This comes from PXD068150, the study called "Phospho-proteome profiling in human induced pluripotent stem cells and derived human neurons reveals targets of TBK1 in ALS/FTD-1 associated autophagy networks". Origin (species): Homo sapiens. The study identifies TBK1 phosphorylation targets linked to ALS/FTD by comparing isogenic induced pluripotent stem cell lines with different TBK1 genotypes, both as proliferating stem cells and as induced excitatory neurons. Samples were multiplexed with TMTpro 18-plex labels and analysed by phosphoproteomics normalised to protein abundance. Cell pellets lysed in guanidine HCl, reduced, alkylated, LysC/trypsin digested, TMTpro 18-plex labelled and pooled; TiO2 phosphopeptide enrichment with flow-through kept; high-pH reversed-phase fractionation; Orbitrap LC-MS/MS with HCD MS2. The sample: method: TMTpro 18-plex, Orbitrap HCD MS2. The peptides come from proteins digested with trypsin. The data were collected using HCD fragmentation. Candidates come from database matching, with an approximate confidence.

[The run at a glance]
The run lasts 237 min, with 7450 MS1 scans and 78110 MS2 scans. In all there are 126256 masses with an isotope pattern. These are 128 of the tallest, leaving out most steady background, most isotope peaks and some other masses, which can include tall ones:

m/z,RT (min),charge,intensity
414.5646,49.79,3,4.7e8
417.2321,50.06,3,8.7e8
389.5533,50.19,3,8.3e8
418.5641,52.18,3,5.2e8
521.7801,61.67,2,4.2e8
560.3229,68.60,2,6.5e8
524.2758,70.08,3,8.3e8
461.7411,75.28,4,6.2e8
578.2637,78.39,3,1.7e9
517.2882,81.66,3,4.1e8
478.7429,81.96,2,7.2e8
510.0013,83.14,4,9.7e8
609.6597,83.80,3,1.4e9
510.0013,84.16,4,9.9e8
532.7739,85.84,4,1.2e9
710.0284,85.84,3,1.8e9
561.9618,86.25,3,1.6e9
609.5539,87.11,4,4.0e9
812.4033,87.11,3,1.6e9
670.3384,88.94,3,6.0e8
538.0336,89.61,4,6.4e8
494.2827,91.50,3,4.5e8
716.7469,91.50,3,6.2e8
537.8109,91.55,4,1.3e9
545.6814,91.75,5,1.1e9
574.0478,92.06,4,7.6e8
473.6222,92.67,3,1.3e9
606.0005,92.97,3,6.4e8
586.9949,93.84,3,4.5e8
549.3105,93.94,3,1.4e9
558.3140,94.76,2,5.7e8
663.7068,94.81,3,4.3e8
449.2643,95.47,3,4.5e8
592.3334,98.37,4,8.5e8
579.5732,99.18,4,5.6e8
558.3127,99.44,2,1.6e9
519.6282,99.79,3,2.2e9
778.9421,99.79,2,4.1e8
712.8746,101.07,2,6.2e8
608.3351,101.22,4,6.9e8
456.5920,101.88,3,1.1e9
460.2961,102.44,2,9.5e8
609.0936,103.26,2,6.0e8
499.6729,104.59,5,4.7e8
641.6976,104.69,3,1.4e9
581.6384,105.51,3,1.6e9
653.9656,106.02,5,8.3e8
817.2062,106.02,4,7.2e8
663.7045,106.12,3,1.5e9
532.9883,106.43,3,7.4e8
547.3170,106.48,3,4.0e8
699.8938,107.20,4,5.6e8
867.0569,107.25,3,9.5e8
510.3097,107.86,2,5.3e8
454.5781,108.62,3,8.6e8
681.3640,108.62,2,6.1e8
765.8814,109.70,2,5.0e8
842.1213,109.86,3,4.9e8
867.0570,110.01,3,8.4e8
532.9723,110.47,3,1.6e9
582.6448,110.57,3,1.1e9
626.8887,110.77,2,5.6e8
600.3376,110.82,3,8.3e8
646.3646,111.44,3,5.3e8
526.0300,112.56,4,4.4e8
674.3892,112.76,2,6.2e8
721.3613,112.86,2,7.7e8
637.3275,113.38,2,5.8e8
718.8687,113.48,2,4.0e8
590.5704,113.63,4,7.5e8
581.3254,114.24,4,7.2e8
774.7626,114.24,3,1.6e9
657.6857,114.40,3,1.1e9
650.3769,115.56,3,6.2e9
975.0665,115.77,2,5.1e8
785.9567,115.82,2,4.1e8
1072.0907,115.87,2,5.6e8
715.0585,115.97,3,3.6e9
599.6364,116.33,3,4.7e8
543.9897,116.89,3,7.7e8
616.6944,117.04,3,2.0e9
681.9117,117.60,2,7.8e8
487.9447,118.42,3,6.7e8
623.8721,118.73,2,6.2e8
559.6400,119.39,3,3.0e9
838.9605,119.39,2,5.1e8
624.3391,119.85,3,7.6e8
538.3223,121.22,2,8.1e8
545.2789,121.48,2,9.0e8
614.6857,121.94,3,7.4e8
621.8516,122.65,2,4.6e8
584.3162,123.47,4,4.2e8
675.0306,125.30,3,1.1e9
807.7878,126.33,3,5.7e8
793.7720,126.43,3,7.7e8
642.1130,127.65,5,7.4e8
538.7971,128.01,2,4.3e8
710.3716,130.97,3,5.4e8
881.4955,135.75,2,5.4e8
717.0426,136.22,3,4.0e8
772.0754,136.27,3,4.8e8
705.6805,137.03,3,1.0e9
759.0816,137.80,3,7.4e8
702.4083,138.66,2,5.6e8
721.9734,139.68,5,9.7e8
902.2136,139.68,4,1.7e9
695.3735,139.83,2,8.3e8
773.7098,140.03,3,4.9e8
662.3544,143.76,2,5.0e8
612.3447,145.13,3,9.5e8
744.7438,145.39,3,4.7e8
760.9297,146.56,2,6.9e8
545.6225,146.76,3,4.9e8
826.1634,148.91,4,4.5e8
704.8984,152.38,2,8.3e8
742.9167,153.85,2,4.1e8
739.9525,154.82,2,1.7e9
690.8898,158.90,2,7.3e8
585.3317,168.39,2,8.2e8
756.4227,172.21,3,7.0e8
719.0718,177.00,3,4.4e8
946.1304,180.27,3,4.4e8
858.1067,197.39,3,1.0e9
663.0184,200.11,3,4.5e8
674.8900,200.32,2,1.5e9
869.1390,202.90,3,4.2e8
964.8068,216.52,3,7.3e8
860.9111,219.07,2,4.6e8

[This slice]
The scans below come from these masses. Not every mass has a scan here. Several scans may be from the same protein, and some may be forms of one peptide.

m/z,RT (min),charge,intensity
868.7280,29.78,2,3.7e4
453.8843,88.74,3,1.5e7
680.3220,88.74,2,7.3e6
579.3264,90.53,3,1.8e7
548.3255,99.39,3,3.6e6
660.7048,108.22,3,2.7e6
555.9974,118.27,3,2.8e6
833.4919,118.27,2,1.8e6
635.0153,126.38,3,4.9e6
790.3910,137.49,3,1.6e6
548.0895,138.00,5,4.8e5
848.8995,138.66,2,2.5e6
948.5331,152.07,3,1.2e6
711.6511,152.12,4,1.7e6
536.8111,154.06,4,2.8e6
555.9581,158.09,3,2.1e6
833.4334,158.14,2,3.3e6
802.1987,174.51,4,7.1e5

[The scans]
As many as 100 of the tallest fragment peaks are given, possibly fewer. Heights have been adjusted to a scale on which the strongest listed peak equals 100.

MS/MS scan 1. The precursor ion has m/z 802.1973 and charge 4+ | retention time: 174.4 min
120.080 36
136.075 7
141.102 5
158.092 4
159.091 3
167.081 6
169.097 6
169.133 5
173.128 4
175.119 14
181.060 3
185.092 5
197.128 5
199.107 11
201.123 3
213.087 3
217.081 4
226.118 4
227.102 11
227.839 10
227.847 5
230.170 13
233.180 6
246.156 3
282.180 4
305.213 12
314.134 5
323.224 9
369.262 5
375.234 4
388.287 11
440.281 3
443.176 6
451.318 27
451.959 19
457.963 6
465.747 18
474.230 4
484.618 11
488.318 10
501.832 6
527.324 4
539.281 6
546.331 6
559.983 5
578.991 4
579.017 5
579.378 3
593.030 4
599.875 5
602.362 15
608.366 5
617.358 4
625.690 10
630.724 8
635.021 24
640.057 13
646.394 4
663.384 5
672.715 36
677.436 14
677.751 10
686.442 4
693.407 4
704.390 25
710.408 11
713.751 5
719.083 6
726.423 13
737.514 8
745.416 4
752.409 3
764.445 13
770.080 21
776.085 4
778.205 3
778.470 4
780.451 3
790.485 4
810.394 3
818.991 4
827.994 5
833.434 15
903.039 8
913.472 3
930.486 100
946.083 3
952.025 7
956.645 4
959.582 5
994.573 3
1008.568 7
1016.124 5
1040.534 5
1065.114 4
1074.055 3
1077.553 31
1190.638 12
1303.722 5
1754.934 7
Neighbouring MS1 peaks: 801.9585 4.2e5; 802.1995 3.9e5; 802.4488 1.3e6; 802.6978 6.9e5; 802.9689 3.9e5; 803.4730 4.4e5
Assignment: [TMTpro]-K[TMTpro]K[TMTpro]S[Phospho]DPEGPALLFPESELSIR, probability 0.99
Source protein: Zinc transporter ZIP11 (SLC39A11, Q8N1S5)
What each peak is: imm F at 120.080 | int(PA-28) at 141.102 | y1-17 at 158.092 | int(PA) at 169.097 | int(LS-28) at 173.128 | y1 at 175.119 | int(DP-28) at 185.092 | int(PE-28) at 199.107 | int(LS) at 201.123 | int(DP) at 213.087 | int(ES) at 217.081 | int(GPA) at 226.118 | int(PE) at 227.102 | int(PAL) at 282.180 | cleaved tag at 305.213 | int(PES) at 314.134 | b1(2+) at 369.262 | y3 at 375.234 | int(PESE) at 443.176 | y8(2+) at 465.747 | b4(3+) at 484.618 | y4 at 488.318 | y9(2+) at 539.281 | b6(3+) at 559.983 | b7(3+) at 578.991 | y5 at 617.358 | b9(3+) at 635.021 | b10(3+) at 672.715 | b4-98(2+) at 677.436 | y6 at 704.390 | b11(3+) at 710.408 | b4(2+) at 726.423 | b1 at 737.514 | b6-98(2+) at 790.485 | b7-98(2+) at 818.991 | y7 at 833.434 | b9-98(2+) at 903.039 | y8 at 930.486 | b9(2+) at 952.025 | b10-98(2+) at 959.582 | b10(2+) at 1008.568 | b11-98(2+) at 1016.124 | b11(2+) at 1065.114 | y9 at 1077.553 | y10 at 1190.638 | y11 at 1303.722 | y16 at 1754.934

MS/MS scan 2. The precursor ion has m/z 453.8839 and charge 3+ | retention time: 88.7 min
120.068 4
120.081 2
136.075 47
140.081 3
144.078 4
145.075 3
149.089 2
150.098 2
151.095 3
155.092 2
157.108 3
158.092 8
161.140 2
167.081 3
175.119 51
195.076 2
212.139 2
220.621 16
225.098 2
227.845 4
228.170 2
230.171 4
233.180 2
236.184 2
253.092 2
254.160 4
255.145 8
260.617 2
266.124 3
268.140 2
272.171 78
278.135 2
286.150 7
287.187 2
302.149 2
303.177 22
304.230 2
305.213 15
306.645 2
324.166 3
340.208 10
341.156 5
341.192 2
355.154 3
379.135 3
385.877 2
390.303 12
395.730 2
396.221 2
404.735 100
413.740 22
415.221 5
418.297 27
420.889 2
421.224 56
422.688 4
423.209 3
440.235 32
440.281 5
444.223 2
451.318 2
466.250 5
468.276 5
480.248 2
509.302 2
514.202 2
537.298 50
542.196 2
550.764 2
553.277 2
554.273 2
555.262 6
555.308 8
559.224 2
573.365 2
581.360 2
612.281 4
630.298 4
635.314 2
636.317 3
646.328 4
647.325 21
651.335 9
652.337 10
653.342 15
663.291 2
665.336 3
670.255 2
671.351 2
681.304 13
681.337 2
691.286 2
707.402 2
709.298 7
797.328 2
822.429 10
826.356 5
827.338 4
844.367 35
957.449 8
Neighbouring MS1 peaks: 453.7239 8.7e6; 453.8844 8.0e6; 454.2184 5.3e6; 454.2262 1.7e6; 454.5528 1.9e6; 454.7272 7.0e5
Assignment: [TMTpro]-LYS[Phospho]GDHQR, probability 0.99
Source protein: Pleckstrin homology domain-containing family A member 7 (PLEKHA7, Q6IQ23)
What each peak is: imm Y at 136.075 | y1-18 at 157.108 | y1-17 at 158.092 | y1 at 175.119 | y3(2+) at 220.621 | int(DH-28) at 225.098 | int(DH) at 253.092 | int(HQ) at 266.124 | y4(2+) at 278.135 | y2-17 at 286.150 | y2 at 303.177 | cleaved tag at 305.213 | y5(2+) at 306.645 | y6-98(2+) at 341.156 | a1 at 390.303 | b1 at 418.297 | precursor-98(3+) at 421.224 | y7-98(2+) at 422.688 | y3-17 at 423.209 | y3 at 440.235 | b6-98(2+) at 480.248 | y4 at 555.262 | b2 at 581.360 | y5 at 612.281 | y6-98 at 681.304 | b4-98 at 707.402 | b5-98 at 822.429 | y7-98 at 844.367

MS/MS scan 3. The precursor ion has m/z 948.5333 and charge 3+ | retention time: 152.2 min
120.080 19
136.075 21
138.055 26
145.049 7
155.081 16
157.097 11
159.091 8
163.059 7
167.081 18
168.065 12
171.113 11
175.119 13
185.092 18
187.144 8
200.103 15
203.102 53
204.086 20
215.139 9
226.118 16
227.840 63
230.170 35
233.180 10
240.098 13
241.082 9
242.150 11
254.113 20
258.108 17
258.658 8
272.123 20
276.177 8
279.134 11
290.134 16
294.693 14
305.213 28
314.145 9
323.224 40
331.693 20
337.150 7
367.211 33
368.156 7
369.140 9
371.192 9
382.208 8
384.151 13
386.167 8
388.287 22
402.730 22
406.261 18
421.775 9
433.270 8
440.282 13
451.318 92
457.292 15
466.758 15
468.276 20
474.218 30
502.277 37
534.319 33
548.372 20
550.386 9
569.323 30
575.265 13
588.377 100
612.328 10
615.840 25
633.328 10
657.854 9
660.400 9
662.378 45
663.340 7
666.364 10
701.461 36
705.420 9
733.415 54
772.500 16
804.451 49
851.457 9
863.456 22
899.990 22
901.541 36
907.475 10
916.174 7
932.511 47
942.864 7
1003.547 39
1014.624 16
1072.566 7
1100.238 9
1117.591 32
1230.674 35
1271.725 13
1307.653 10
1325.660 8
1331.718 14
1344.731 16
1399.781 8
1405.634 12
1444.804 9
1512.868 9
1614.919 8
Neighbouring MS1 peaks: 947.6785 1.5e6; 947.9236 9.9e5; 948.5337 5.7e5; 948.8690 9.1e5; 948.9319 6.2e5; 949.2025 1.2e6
Assignment: [TMTpro]-TQQAAQANITLQEQIEAIHK[TMTpro], probability 0.99
Source protein: Splicing factor 3A subunit 1 (SF3A1, Q15459)
What each peak is: y2(2+) at 294.693 | cleaved tag at 305.213 | int(QAN) at 314.145 | int(QEQ-18) at 368.156 | int(LQE) at 371.192 | int(QEQ) at 386.167 | b1 at 406.261 | y1 at 451.318 | b2 at 534.319 | y2 at 588.377 | b3 at 662.378 | y3 at 701.461 | a4 at 705.420 | b4 at 733.415 | y4 at 772.500 | b5 at 804.451 | y5 at 901.541 | b6 at 932.511 | precursor-17(3+) at 942.864 | b7 at 1003.547 | y6 at 1014.624 | b8 at 1117.591 | b9 at 1230.674 | y8 at 1271.725 | b10 at 1331.718 | y9 at 1399.781 | b11 at 1444.804 | y10 at 1512.868

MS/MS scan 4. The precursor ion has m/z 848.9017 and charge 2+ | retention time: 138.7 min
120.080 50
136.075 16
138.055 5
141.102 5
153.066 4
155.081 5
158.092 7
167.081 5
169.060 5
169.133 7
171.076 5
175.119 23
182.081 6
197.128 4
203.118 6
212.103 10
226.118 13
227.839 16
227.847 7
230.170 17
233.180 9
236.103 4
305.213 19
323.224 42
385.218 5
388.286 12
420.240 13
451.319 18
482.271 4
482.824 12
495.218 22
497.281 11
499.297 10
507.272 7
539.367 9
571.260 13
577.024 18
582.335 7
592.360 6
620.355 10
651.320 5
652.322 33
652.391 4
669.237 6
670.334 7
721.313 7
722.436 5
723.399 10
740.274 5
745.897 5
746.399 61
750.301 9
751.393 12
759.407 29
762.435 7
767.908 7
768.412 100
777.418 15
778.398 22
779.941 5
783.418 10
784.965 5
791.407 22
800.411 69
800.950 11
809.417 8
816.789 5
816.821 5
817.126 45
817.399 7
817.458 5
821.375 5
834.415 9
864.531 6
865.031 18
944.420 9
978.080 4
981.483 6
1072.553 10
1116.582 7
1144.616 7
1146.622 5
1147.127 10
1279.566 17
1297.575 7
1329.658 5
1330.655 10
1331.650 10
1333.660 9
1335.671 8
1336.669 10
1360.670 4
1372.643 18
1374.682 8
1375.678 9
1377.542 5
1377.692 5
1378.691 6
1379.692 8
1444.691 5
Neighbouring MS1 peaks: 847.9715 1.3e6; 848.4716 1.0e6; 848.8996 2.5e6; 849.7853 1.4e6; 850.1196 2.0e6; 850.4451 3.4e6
Assignment: [TMTpro]-DSLYTS[Phospho]M[Oxidation]PNLR, probability 0.30; [TMTpro]-DSLYT[Phospho]SM[Oxidation]PNLR, probability 0.25; [TMTpro]-DSLY[Phospho]TSM[Oxidation]PNLR, probability 0.05
The site of the modification is ambiguous.
Source protein: Adhesion G protein-coupled receptor L2 (ADGRL2, O95490), if the peptide is right
What each peak is, taking the likeliest candidate: imm Y at 136.075 | y1-17 at 158.092 | y1 at 175.119 | cleaved tag at 305.213 | y3-17 at 385.218 | b1 at 420.240 | y4-17 at 482.271 | y4 at 499.297 | b2 at 507.272 | y5-64 at 582.335 | a3 at 592.360 | b3 at 620.355 | b4 at 783.418

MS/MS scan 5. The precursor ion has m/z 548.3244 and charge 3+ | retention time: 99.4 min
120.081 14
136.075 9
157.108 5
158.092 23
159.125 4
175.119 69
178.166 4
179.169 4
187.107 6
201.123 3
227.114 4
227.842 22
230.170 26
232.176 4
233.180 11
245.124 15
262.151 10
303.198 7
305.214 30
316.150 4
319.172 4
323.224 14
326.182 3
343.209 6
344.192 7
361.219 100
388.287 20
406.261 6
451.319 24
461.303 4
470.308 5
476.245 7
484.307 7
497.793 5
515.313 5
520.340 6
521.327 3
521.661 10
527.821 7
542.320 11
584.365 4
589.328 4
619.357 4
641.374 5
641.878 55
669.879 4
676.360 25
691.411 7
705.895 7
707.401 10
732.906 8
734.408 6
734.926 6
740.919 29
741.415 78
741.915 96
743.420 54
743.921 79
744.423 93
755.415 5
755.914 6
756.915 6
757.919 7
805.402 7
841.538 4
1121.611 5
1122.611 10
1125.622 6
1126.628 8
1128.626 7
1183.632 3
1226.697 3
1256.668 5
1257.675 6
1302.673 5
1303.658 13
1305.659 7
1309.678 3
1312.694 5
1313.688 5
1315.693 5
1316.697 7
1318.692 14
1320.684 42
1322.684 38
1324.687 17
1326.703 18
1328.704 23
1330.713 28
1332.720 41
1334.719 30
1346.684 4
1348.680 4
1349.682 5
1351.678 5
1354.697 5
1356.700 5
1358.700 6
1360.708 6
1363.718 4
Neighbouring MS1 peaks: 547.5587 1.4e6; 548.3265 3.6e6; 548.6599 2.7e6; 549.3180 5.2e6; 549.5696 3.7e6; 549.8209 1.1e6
Assignment: [TMTpro]-TK[TMTpro]ESLDVSR, probability 0.99
Source protein: Prolyl 3-hydroxylase 1 (P3H1, Q32P28)
What each peak is: y1-18 at 157.108 | y1-17 at 158.092 | y1 at 175.119 | y2-17 at 245.124 | y2 at 262.151 | cleaved tag at 305.214 | int(SLD) at 316.150 | y3-18 at 343.209 | y3-17 at 344.192 | y3 at 361.219 | b1 at 406.261 | y4 at 476.245 | b3(2+) at 484.307 | b4(2+) at 527.821 | precursor-18(3+) at 542.320 | b5(2+) at 584.365 | y5 at 589.328 | y8(2+) at 619.357 | b6(2+) at 641.878 | y6 at 676.360 | b7(2+) at 691.411 | b8(2+) at 734.926 | y7 at 805.402

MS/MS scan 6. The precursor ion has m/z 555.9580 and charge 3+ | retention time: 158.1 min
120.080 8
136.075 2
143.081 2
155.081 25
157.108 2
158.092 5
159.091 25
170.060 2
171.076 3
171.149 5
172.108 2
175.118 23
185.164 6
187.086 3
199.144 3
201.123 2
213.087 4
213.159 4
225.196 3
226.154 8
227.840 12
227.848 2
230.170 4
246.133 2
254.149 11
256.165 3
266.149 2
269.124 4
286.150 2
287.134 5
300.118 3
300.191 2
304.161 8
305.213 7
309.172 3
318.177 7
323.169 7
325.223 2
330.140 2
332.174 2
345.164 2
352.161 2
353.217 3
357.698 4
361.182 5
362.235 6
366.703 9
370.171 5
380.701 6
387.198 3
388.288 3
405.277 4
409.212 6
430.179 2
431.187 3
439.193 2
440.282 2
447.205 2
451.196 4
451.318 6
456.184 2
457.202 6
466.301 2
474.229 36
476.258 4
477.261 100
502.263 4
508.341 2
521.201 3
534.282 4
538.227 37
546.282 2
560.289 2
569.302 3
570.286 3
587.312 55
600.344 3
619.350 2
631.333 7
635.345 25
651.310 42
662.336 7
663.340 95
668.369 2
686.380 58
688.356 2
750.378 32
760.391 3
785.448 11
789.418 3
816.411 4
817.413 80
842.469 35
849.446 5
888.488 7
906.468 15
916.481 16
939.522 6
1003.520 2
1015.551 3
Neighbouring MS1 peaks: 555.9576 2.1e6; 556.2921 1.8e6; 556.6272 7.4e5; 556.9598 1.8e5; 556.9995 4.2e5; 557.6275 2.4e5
Assignment: [TMTpro]-GDWPGVVLSM[Oxidation]ER, probability 0.99
Source protein: Prolyl 3-hydroxylase 1 (P3H1, Q32P28)
What each peak is: int(PG) at 155.081 | y1-18 at 157.108 | y1-17 at 158.092 | imm W at 159.091 | int(VV-28) at 171.149 | y1 at 175.118 | int(VL-28) at 185.164 | int(VV) at 199.144 | int(LS) at 201.123 | int(VL) at 213.159 | int(PGV) at 254.149 | int(GVV) at 256.165 | y2-18 at 286.150 | y2-17 at 287.134 | int(VLS) at 300.191 | y2 at 304.161 | cleaved tag at 305.213 | int(PGVV) at 353.217 | b1 at 362.235 | y3-64 at 387.198 | y3 at 451.196 | int(DWPG) at 456.184 | int(PGVVL) at 466.301 | y4-64 at 474.229 | b2 at 477.261 | y9(2+) at 502.263 | y4-17 at 521.201 | y4 at 538.227 | y5-64 at 587.312 | a3 at 635.345 | y5 at 651.310 | b3 at 663.340 | y6-64 at 686.380 | y6 at 750.378 | b4 at 760.391 | y7-64 at 785.448 | a5 at 789.418 | b5 at 817.413 | y8-64 at 842.469 | y7 at 849.446 | a6 at 888.488 | y8 at 906.468 | b6 at 916.481 | y9-64 at 939.522 | y9 at 1003.520 | b7 at 1015.551

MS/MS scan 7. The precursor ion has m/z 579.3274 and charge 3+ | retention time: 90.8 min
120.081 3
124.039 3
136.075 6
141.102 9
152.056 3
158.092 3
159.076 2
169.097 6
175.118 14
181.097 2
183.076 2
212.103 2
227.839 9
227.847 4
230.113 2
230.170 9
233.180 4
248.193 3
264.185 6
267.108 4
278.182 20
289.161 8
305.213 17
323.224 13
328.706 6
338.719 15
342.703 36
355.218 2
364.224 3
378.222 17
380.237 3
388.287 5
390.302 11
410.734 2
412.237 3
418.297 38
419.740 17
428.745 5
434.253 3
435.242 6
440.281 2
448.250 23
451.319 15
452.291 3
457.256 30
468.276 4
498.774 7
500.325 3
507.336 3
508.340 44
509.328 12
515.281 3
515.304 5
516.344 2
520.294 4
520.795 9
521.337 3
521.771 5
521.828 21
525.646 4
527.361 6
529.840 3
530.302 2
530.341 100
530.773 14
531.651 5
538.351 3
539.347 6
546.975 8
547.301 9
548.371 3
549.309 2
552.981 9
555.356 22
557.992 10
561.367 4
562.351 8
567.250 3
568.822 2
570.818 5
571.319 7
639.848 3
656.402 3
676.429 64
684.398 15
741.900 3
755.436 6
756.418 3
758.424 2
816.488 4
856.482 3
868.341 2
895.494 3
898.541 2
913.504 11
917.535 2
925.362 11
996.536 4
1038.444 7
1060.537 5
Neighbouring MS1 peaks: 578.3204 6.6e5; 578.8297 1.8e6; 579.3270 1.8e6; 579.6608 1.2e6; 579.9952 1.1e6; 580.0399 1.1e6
Assignment: [TMTpro]-IHEATGM[Oxidation]PAGK[TMTpro], probability 0.99
Source protein: Splicing factor 3A subunit 1 (SF3A1, Q15459)
What each peak is: int(PA-28) at 141.102 | int(TG) at 159.076 | int(PA) at 169.097 | int(ATG-18) at 212.103 | int(ATG) at 230.113 | int(HE) at 267.108 | b2(2+) at 278.182 | cleaved tag at 305.213 | y4(2+) at 338.719 | b3(2+) at 342.703 | b4(2+) at 378.222 | y5-64(2+) at 380.237 | a1 at 390.302 | y5(2+) at 412.237 | b1 at 418.297 | b5-18(2+) at 419.740 | b5(2+) at 428.745 | b6-18(2+) at 448.250 | y1 at 451.319 | b6(2+) at 457.256 | y2 at 508.340 | b7-18(2+) at 521.771 | a2 at 527.361 | b7(2+) at 530.773 | b2 at 555.356 | precursor-64(3+) at 557.992 | y3-18 at 561.367 | y3-17 at 562.351 | a3 at 656.402 | y4 at 676.429 | b3 at 684.398 | b4 at 755.436 | y6-64 at 816.488 | b5 at 856.482 | b6-18 at 895.494 | b6 at 913.504 | y7-64 at 917.535 | b7-64 at 996.536 | b7 at 1060.537

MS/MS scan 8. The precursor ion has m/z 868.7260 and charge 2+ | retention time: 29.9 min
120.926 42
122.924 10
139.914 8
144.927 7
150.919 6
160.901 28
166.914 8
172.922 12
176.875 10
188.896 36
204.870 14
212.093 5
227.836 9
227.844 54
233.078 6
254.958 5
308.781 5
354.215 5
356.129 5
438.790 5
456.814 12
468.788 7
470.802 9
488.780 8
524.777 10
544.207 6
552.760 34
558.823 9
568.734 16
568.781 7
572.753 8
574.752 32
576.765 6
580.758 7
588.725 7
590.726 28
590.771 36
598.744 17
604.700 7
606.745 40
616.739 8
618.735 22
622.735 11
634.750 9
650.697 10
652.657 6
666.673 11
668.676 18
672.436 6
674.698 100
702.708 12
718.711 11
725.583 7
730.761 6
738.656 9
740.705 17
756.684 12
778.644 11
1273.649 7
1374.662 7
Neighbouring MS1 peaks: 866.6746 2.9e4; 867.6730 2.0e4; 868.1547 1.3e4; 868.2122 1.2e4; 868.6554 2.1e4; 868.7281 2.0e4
Assignment: unidentified

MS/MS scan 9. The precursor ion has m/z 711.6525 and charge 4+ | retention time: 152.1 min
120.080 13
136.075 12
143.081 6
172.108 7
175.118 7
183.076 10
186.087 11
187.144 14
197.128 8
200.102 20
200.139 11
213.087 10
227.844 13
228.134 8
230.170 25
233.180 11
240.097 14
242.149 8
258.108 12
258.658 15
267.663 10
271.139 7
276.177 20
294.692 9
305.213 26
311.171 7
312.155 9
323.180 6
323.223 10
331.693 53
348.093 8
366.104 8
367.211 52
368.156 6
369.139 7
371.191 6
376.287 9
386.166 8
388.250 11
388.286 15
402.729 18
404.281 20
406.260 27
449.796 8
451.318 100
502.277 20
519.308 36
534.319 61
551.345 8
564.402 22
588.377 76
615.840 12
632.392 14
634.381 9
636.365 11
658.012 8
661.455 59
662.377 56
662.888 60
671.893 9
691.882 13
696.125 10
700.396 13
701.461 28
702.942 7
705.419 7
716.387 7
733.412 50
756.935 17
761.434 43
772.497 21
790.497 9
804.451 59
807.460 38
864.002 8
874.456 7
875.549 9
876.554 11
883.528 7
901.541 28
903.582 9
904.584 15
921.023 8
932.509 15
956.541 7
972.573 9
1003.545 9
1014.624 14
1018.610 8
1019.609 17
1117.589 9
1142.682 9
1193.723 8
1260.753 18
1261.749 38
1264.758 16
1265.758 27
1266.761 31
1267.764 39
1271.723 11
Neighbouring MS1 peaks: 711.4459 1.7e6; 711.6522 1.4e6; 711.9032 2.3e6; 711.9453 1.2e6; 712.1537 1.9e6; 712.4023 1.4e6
The same neutral mass as scan 3, at another charge and at about the same time. Recurring here: scan 3's y1, y2, y2(2+), y3, y4, y5, y6 and y8.
Assignment: [TMTpro]-TQQAAQANITLQEQIEAIHK[TMTpro], probability 0.99
Source protein: Splicing factor 3A subunit 1 (SF3A1, Q15459)
What each peak is: int(QAA) at 271.139 | y2(2+) at 294.692 | cleaved tag at 305.213 | int(QEQ-18) at 368.156 | int(LQE) at 371.191 | int(QEQ) at 386.166 | b1 at 406.260 | y1 at 451.318 | b2 at 534.319 | y2 at 588.377 | a3 at 634.381 | y8(2+) at 636.365 | b3 at 662.377 | y9-17(2+) at 691.882 | y9(2+) at 700.396 | y3 at 701.461 | a4 at 705.419 | b4-17 at 716.387 | b4 at 733.412 | y10(2+) at 756.935 | y4 at 772.497 | b5 at 804.451 | y11(2+) at 807.460 | y12(2+) at 864.002 | y5-18 at 883.528 | y5 at 901.541 | y13(2+) at 921.023 | b6 at 932.509 | y14(2+) at 956.541 | b7 at 1003.545 | y6 at 1014.624 | b8 at 1117.589 | y7 at 1142.682 | y8 at 1271.723

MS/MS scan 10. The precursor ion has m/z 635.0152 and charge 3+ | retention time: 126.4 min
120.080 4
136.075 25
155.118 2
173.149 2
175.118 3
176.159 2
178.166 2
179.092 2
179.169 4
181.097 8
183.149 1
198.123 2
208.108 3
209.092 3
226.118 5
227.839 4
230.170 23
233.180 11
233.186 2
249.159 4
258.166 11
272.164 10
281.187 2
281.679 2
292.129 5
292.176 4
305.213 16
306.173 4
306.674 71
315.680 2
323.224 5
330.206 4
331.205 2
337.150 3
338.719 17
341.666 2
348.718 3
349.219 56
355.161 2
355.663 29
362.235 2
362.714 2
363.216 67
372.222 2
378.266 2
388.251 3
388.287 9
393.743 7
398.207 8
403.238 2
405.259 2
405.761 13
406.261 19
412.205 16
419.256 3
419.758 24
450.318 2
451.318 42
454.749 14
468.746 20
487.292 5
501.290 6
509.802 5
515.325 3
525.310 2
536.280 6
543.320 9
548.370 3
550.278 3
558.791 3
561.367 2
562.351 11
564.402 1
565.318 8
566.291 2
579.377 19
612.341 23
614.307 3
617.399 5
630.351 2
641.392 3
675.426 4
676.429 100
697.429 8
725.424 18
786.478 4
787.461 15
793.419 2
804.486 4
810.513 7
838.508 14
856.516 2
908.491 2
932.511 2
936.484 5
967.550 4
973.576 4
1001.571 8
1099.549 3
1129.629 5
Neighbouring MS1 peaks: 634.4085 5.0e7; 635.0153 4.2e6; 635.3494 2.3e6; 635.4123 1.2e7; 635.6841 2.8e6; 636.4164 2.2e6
Assignment: [TMTpro]-THS[Phospho]LLYQPQK[TMTpro], probability 0.99
Source protein: Adhesion G protein-coupled receptor L2 (ADGRL2, O95490)
What each peak is: imm Y at 136.075 | int(QP-28) at 198.123 | int(QP) at 226.118 | b2(2+) at 272.164 | y2-17(2+) at 281.679 | int(YQ) at 292.129 | cleaved tag at 305.213 | b3-98(2+) at 306.674 | y3-17(2+) at 330.206 | y3(2+) at 338.719 | b3(2+) at 355.663 | b4-98(2+) at 363.216 | a1 at 378.266 | b1 at 406.261 | b4(2+) at 412.205 | b5-98(2+) at 419.758 | y1 at 451.318 | b5(2+) at 468.746 | b6-98(2+) at 501.290 | a2 at 515.325 | b2-18 at 525.310 | b2 at 543.320 | b6(2+) at 550.278 | y2-18 at 561.367 | y2-17 at 562.351 | b7-98(2+) at 565.318 | y2 at 579.377 | b3-98 at 612.341 | b7(2+) at 614.307 | y3 at 676.429 | b4-98 at 725.424 | y4-18 at 786.478 | y4-17 at 787.461 | y4 at 804.486 | b5-98 at 838.508 | a5 at 908.491 | b5 at 936.484 | y5 at 967.550 | b6-98 at 1001.571 | b6 at 1099.549 | b7-98 at 1129.629

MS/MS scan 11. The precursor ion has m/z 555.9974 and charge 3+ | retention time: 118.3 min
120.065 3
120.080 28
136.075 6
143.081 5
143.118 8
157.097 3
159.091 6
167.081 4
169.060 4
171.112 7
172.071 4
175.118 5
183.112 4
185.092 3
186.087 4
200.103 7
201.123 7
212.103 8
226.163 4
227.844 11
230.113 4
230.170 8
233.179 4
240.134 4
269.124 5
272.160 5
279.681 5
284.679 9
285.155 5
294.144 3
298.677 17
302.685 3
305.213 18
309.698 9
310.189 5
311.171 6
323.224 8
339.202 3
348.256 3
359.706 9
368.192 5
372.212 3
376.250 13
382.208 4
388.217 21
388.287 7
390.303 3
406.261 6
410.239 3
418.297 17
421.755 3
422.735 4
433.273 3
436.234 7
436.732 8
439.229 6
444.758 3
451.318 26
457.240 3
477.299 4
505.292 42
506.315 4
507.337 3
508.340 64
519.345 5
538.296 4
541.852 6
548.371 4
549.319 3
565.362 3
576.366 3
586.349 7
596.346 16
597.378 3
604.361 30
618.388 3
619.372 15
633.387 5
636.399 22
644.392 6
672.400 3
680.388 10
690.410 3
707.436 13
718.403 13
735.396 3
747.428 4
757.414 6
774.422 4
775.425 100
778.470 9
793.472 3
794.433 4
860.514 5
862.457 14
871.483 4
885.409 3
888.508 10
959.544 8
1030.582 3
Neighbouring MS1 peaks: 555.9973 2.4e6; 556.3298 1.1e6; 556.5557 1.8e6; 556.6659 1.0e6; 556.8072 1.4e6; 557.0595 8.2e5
Assignment: [TMTpro]-AEVNGLAAQGK[TMTpro], probability 0.99
Source protein: Fructose-bisphosphate aldolase C (ALDOC, P09972)
What each peak is: int(AA) at 143.081 | int(GL-28) at 143.118 | int(GL) at 171.112 | int(NG) at 172.071 | int(QG) at 186.087 | int(AQ) at 200.103 | y1(2+) at 226.163 | int(NGL) at 285.155 | cleaved tag at 305.213 | y3-17(2+) at 310.189 | a1 at 348.256 | b1 at 376.250 | y1 at 451.318 | a2 at 477.299 | b2 at 505.292 | y2 at 508.340 | a3 at 576.366 | b3-18 at 586.349 | b3 at 604.361 | y3-18 at 618.388 | y3-17 at 619.372 | y3 at 636.399 | y4-17 at 690.410 | y4 at 707.436 | b4 at 718.403 | a5 at 747.428 | b5-18 at 757.414 | b5 at 775.425 | y5 at 778.470 | a6 at 860.514 | b6-17 at 871.483 | b6 at 888.508 | b7 at 959.544 | b8 at 1030.582

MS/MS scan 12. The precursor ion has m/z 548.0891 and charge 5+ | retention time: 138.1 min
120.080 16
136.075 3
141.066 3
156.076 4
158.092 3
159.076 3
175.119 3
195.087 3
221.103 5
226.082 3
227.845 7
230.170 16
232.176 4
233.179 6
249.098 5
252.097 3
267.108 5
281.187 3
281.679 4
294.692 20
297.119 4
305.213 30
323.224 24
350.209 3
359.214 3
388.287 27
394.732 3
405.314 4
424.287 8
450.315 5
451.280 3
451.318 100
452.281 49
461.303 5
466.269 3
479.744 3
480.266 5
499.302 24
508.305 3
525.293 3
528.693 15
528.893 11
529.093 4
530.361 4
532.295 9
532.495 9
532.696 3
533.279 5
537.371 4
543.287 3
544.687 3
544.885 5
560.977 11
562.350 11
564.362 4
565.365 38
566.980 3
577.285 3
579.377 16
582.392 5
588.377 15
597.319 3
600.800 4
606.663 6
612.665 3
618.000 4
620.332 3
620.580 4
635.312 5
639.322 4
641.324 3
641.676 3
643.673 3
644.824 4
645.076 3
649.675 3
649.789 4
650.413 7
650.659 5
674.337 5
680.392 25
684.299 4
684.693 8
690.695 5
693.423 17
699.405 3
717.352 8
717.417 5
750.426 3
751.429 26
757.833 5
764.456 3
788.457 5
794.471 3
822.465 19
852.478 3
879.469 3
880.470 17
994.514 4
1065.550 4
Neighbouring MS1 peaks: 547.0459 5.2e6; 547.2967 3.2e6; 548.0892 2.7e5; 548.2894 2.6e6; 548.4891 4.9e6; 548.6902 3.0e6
Assignment: not identified

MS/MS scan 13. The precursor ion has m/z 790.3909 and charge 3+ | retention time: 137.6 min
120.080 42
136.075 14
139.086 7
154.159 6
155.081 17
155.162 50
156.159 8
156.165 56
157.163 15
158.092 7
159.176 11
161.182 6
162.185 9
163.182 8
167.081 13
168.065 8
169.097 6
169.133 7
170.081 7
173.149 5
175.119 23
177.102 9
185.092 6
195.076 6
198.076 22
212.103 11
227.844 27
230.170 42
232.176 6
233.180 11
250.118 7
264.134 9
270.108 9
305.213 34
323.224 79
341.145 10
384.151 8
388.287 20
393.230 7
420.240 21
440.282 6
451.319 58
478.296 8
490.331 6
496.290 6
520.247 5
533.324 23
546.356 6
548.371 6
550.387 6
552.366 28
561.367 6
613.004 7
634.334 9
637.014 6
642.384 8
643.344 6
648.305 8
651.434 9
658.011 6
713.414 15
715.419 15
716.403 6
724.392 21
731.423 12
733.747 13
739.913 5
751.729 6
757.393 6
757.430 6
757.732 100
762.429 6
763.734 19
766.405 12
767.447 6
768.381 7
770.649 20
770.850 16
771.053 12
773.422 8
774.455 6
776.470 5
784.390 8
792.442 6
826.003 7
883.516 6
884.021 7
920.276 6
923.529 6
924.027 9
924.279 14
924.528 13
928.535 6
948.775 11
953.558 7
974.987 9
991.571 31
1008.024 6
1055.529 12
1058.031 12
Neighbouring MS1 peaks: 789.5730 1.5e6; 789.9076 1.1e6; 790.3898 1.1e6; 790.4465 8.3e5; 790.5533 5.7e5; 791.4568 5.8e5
Assignment: no peptide assigned

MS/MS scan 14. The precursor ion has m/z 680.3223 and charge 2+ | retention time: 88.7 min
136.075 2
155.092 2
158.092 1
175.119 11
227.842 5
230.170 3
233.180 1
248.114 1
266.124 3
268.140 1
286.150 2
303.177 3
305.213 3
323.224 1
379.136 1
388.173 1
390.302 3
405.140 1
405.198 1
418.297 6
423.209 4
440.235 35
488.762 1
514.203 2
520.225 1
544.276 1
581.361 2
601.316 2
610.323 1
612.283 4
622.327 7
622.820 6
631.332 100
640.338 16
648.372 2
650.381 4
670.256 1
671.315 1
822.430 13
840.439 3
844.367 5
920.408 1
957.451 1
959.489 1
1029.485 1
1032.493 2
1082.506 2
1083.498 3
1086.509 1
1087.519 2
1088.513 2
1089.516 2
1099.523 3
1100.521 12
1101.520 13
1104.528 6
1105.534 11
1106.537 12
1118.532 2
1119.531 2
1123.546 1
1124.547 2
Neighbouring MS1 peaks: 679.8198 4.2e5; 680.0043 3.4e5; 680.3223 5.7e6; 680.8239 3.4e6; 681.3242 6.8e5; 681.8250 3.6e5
The same neutral mass as scan 2, at another charge and at about the same time. Recurring here: scan 2's b1, b2, y1, y2, y3 and y5.
Assignment: [TMTpro]-LYS[Phospho]GDHQR, probability 0.99
Source protein: Pleckstrin homology domain-containing family A member 7 (PLEKHA7, Q6IQ23)
What each peak is: imm Y at 136.075 | y1-17 at 158.092 | y1 at 175.119 | int(HQ) at 266.124 | y2-17 at 286.150 | y2 at 303.177 | cleaved tag at 305.213 | a1 at 390.302 | b1 at 418.297 | y3-17 at 423.209 | y3 at 440.235 | b7-98(2+) at 544.276 | b2 at 581.361 | y5 at 612.283 | precursor-98(2+) at 631.332 | b3-98 at 650.381 | precursor-18(2+) at 671.315 | b5-98 at 822.430 | y7-98 at 844.367 | b5 at 920.408 | b6-98 at 959.489

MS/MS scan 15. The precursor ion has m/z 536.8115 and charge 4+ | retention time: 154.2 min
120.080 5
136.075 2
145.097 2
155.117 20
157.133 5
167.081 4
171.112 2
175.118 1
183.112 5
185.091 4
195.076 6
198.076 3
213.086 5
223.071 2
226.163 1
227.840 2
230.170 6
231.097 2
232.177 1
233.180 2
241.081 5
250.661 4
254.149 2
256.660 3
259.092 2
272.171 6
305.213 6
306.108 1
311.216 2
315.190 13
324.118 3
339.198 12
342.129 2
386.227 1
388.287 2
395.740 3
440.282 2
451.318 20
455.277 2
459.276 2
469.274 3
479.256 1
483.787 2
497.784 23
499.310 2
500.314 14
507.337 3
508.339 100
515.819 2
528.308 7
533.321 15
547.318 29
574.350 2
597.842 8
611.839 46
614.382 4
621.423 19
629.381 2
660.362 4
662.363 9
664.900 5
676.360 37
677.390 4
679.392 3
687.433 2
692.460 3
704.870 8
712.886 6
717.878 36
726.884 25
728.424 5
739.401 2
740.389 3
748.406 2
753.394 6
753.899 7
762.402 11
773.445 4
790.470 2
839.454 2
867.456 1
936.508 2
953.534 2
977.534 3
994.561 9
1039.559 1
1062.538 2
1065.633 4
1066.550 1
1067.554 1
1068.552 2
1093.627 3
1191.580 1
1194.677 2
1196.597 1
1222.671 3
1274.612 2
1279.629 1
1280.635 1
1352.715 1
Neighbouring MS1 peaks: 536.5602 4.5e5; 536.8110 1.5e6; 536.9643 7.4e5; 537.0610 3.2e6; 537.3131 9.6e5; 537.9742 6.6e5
Assignment: [TMTpro]-RTDIFGVEETAIGK[TMTpro], probability 0.99
Source protein: Splicing factor 3A subunit 1 (SF3A1, Q15459)
What each peak is: imm F at 120.080 | int(IG) at 171.112 | int(ET-18) at 213.086 | y1(2+) at 226.163 | int(ET) at 231.097 | int(EE-18) at 241.081 | int(EE) at 259.092 | cleaved tag at 305.213 | y3(2+) at 311.216 | b3(2+) at 339.198 | b4(2+) at 395.740 | y1 at 451.318 | b5(2+) at 469.274 | b6(2+) at 497.784 | y2 at 508.339 | b7(2+) at 547.318 | b8(2+) at 611.839 | y3 at 621.423 | b3-17 at 660.362 | b9(2+) at 676.360 | b3 at 677.390 | y4 at 692.460 | b10-18(2+) at 717.878 | b10(2+) at 726.884 | b11-18(2+) at 753.394 | b11-18(2+) isotope at 753.899 | b11(2+) at 762.402 | b4-17 at 773.445 | b4 at 790.470 | b6-17 at 977.534 | b6 at 994.561 | a7 at 1065.633 | b7 at 1093.627 | a8 at 1194.677 | b8 at 1222.671

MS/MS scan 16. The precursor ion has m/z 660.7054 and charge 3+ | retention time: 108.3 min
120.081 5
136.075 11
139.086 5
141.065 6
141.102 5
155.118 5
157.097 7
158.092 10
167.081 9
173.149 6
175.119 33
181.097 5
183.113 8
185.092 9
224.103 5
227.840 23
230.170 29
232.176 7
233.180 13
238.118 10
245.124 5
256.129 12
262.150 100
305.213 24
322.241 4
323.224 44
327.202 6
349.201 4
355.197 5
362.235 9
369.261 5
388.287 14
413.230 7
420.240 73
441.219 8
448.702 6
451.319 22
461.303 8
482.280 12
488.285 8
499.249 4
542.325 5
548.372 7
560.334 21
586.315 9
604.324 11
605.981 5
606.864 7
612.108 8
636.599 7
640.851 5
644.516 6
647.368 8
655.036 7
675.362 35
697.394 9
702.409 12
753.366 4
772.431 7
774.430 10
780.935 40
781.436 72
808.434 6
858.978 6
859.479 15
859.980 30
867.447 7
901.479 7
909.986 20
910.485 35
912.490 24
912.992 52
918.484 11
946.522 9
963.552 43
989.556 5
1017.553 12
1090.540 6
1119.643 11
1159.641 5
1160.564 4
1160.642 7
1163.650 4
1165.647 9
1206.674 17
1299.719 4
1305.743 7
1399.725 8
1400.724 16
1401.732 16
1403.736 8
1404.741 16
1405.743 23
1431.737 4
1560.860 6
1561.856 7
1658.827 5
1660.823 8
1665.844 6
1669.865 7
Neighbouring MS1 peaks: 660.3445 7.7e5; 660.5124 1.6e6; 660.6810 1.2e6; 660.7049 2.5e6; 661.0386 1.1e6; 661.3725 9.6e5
Assignment: [TMTpro]-DPSAVSGVPGK[TMTpro]DSR, probability 0.99
Source protein: Rap guanine nucleotide exchange factor 1 (RAPGEF1, Q13905)
What each peak is: y1-17 at 158.092 | y1 at 175.119 | int(PSA-18) at 238.118 | y2-17 at 245.124 | int(PSA) at 256.129 | y2 at 262.150 | cleaved tag at 305.213 | int(PSAV) at 355.197 | b1 at 420.240 | y6(2+) at 482.280 | int(PSAVSG) at 499.249 | b3-18 at 586.315 | b3 at 604.324 | a4 at 647.368 | b4 at 675.362 | int(PGK[TMTpro]D) at 702.409 | b5 at 774.430 | y13(2+) at 780.935 | y13(2+) isotope at 781.436 | b12(2+) at 859.980 | b7 at 918.484 | y6-17 at 946.522 | y6 at 963.552 | a8 at 989.556 | b8 at 1017.553 | y8 at 1119.643 | y9 at 1206.674 | y10 at 1305.743 | y13 at 1560.860 | y13 isotope at 1561.856

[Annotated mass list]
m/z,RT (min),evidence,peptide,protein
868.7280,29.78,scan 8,not assigned,-
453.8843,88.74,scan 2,[TMTpro]-LYS[Phospho]GDHQR,PLEKHA7
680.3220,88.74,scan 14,[TMTpro]-LYS[Phospho]GDHQR,PLEKHA7
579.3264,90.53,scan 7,[TMTpro]-IHEATGM[Oxidation]PAGK[TMTpro],SF3A1
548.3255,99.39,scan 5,[TMTpro]-TK[TMTpro]ESLDVSR,P3H1
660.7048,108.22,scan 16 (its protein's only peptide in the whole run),[TMTpro]-DPSAVSGVPGK[TMTpro]DSR,RAPGEF1 (rests on one peptide)
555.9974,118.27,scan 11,[TMTpro]-AEVNGLAAQGK[TMTpro],ALDOC
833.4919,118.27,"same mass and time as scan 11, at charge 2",[TMTpro]-AEVNGLAAQGK[TMTpro],ALDOC
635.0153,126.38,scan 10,[TMTpro]-THS[Phospho]LLYQPQK[TMTpro],ADGRL2
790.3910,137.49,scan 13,not assigned,-
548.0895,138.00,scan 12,not assigned,-
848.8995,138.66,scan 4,[TMTpro]-DSLYTS[Phospho]M[Oxidation]PNLR (only a guess),"ADGRL2, if the peptide is right"
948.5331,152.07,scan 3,[TMTpro]-TQQAAQANITLQEQIEAIHK[TMTpro],SF3A1
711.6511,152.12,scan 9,[TMTpro]-TQQAAQANITLQEQIEAIHK[TMTpro],SF3A1
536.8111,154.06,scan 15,[TMTpro]-RTDIFGVEETAIGK[TMTpro],SF3A1
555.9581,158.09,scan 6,[TMTpro]-GDWPGVVLSM[Oxidation]ER,P3H1
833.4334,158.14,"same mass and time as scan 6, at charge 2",[TMTpro]-GDWPGVVLSM[Oxidation]ER,P3H1
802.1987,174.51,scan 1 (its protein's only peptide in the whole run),[TMTpro]-K[TMTpro]K[TMTpro]S[Phospho]DPEGPALLFPESELSIR,SLC39A11 (rests on one peptide)

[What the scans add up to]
- Scans 3, 7, 9 and 15: 3 peptides of Splicing factor 3A subunit 1 (SF3A1, Q15459). These scans cover residues 473-486, 512-531 and 744-754 of its 793 residues.
- Scans 5 and 6: 2 peptides of Prolyl 3-hydroxylase 1 (P3H1, Q32P28). These scans cover residues 49-60 and 436-444 of its 736 residues.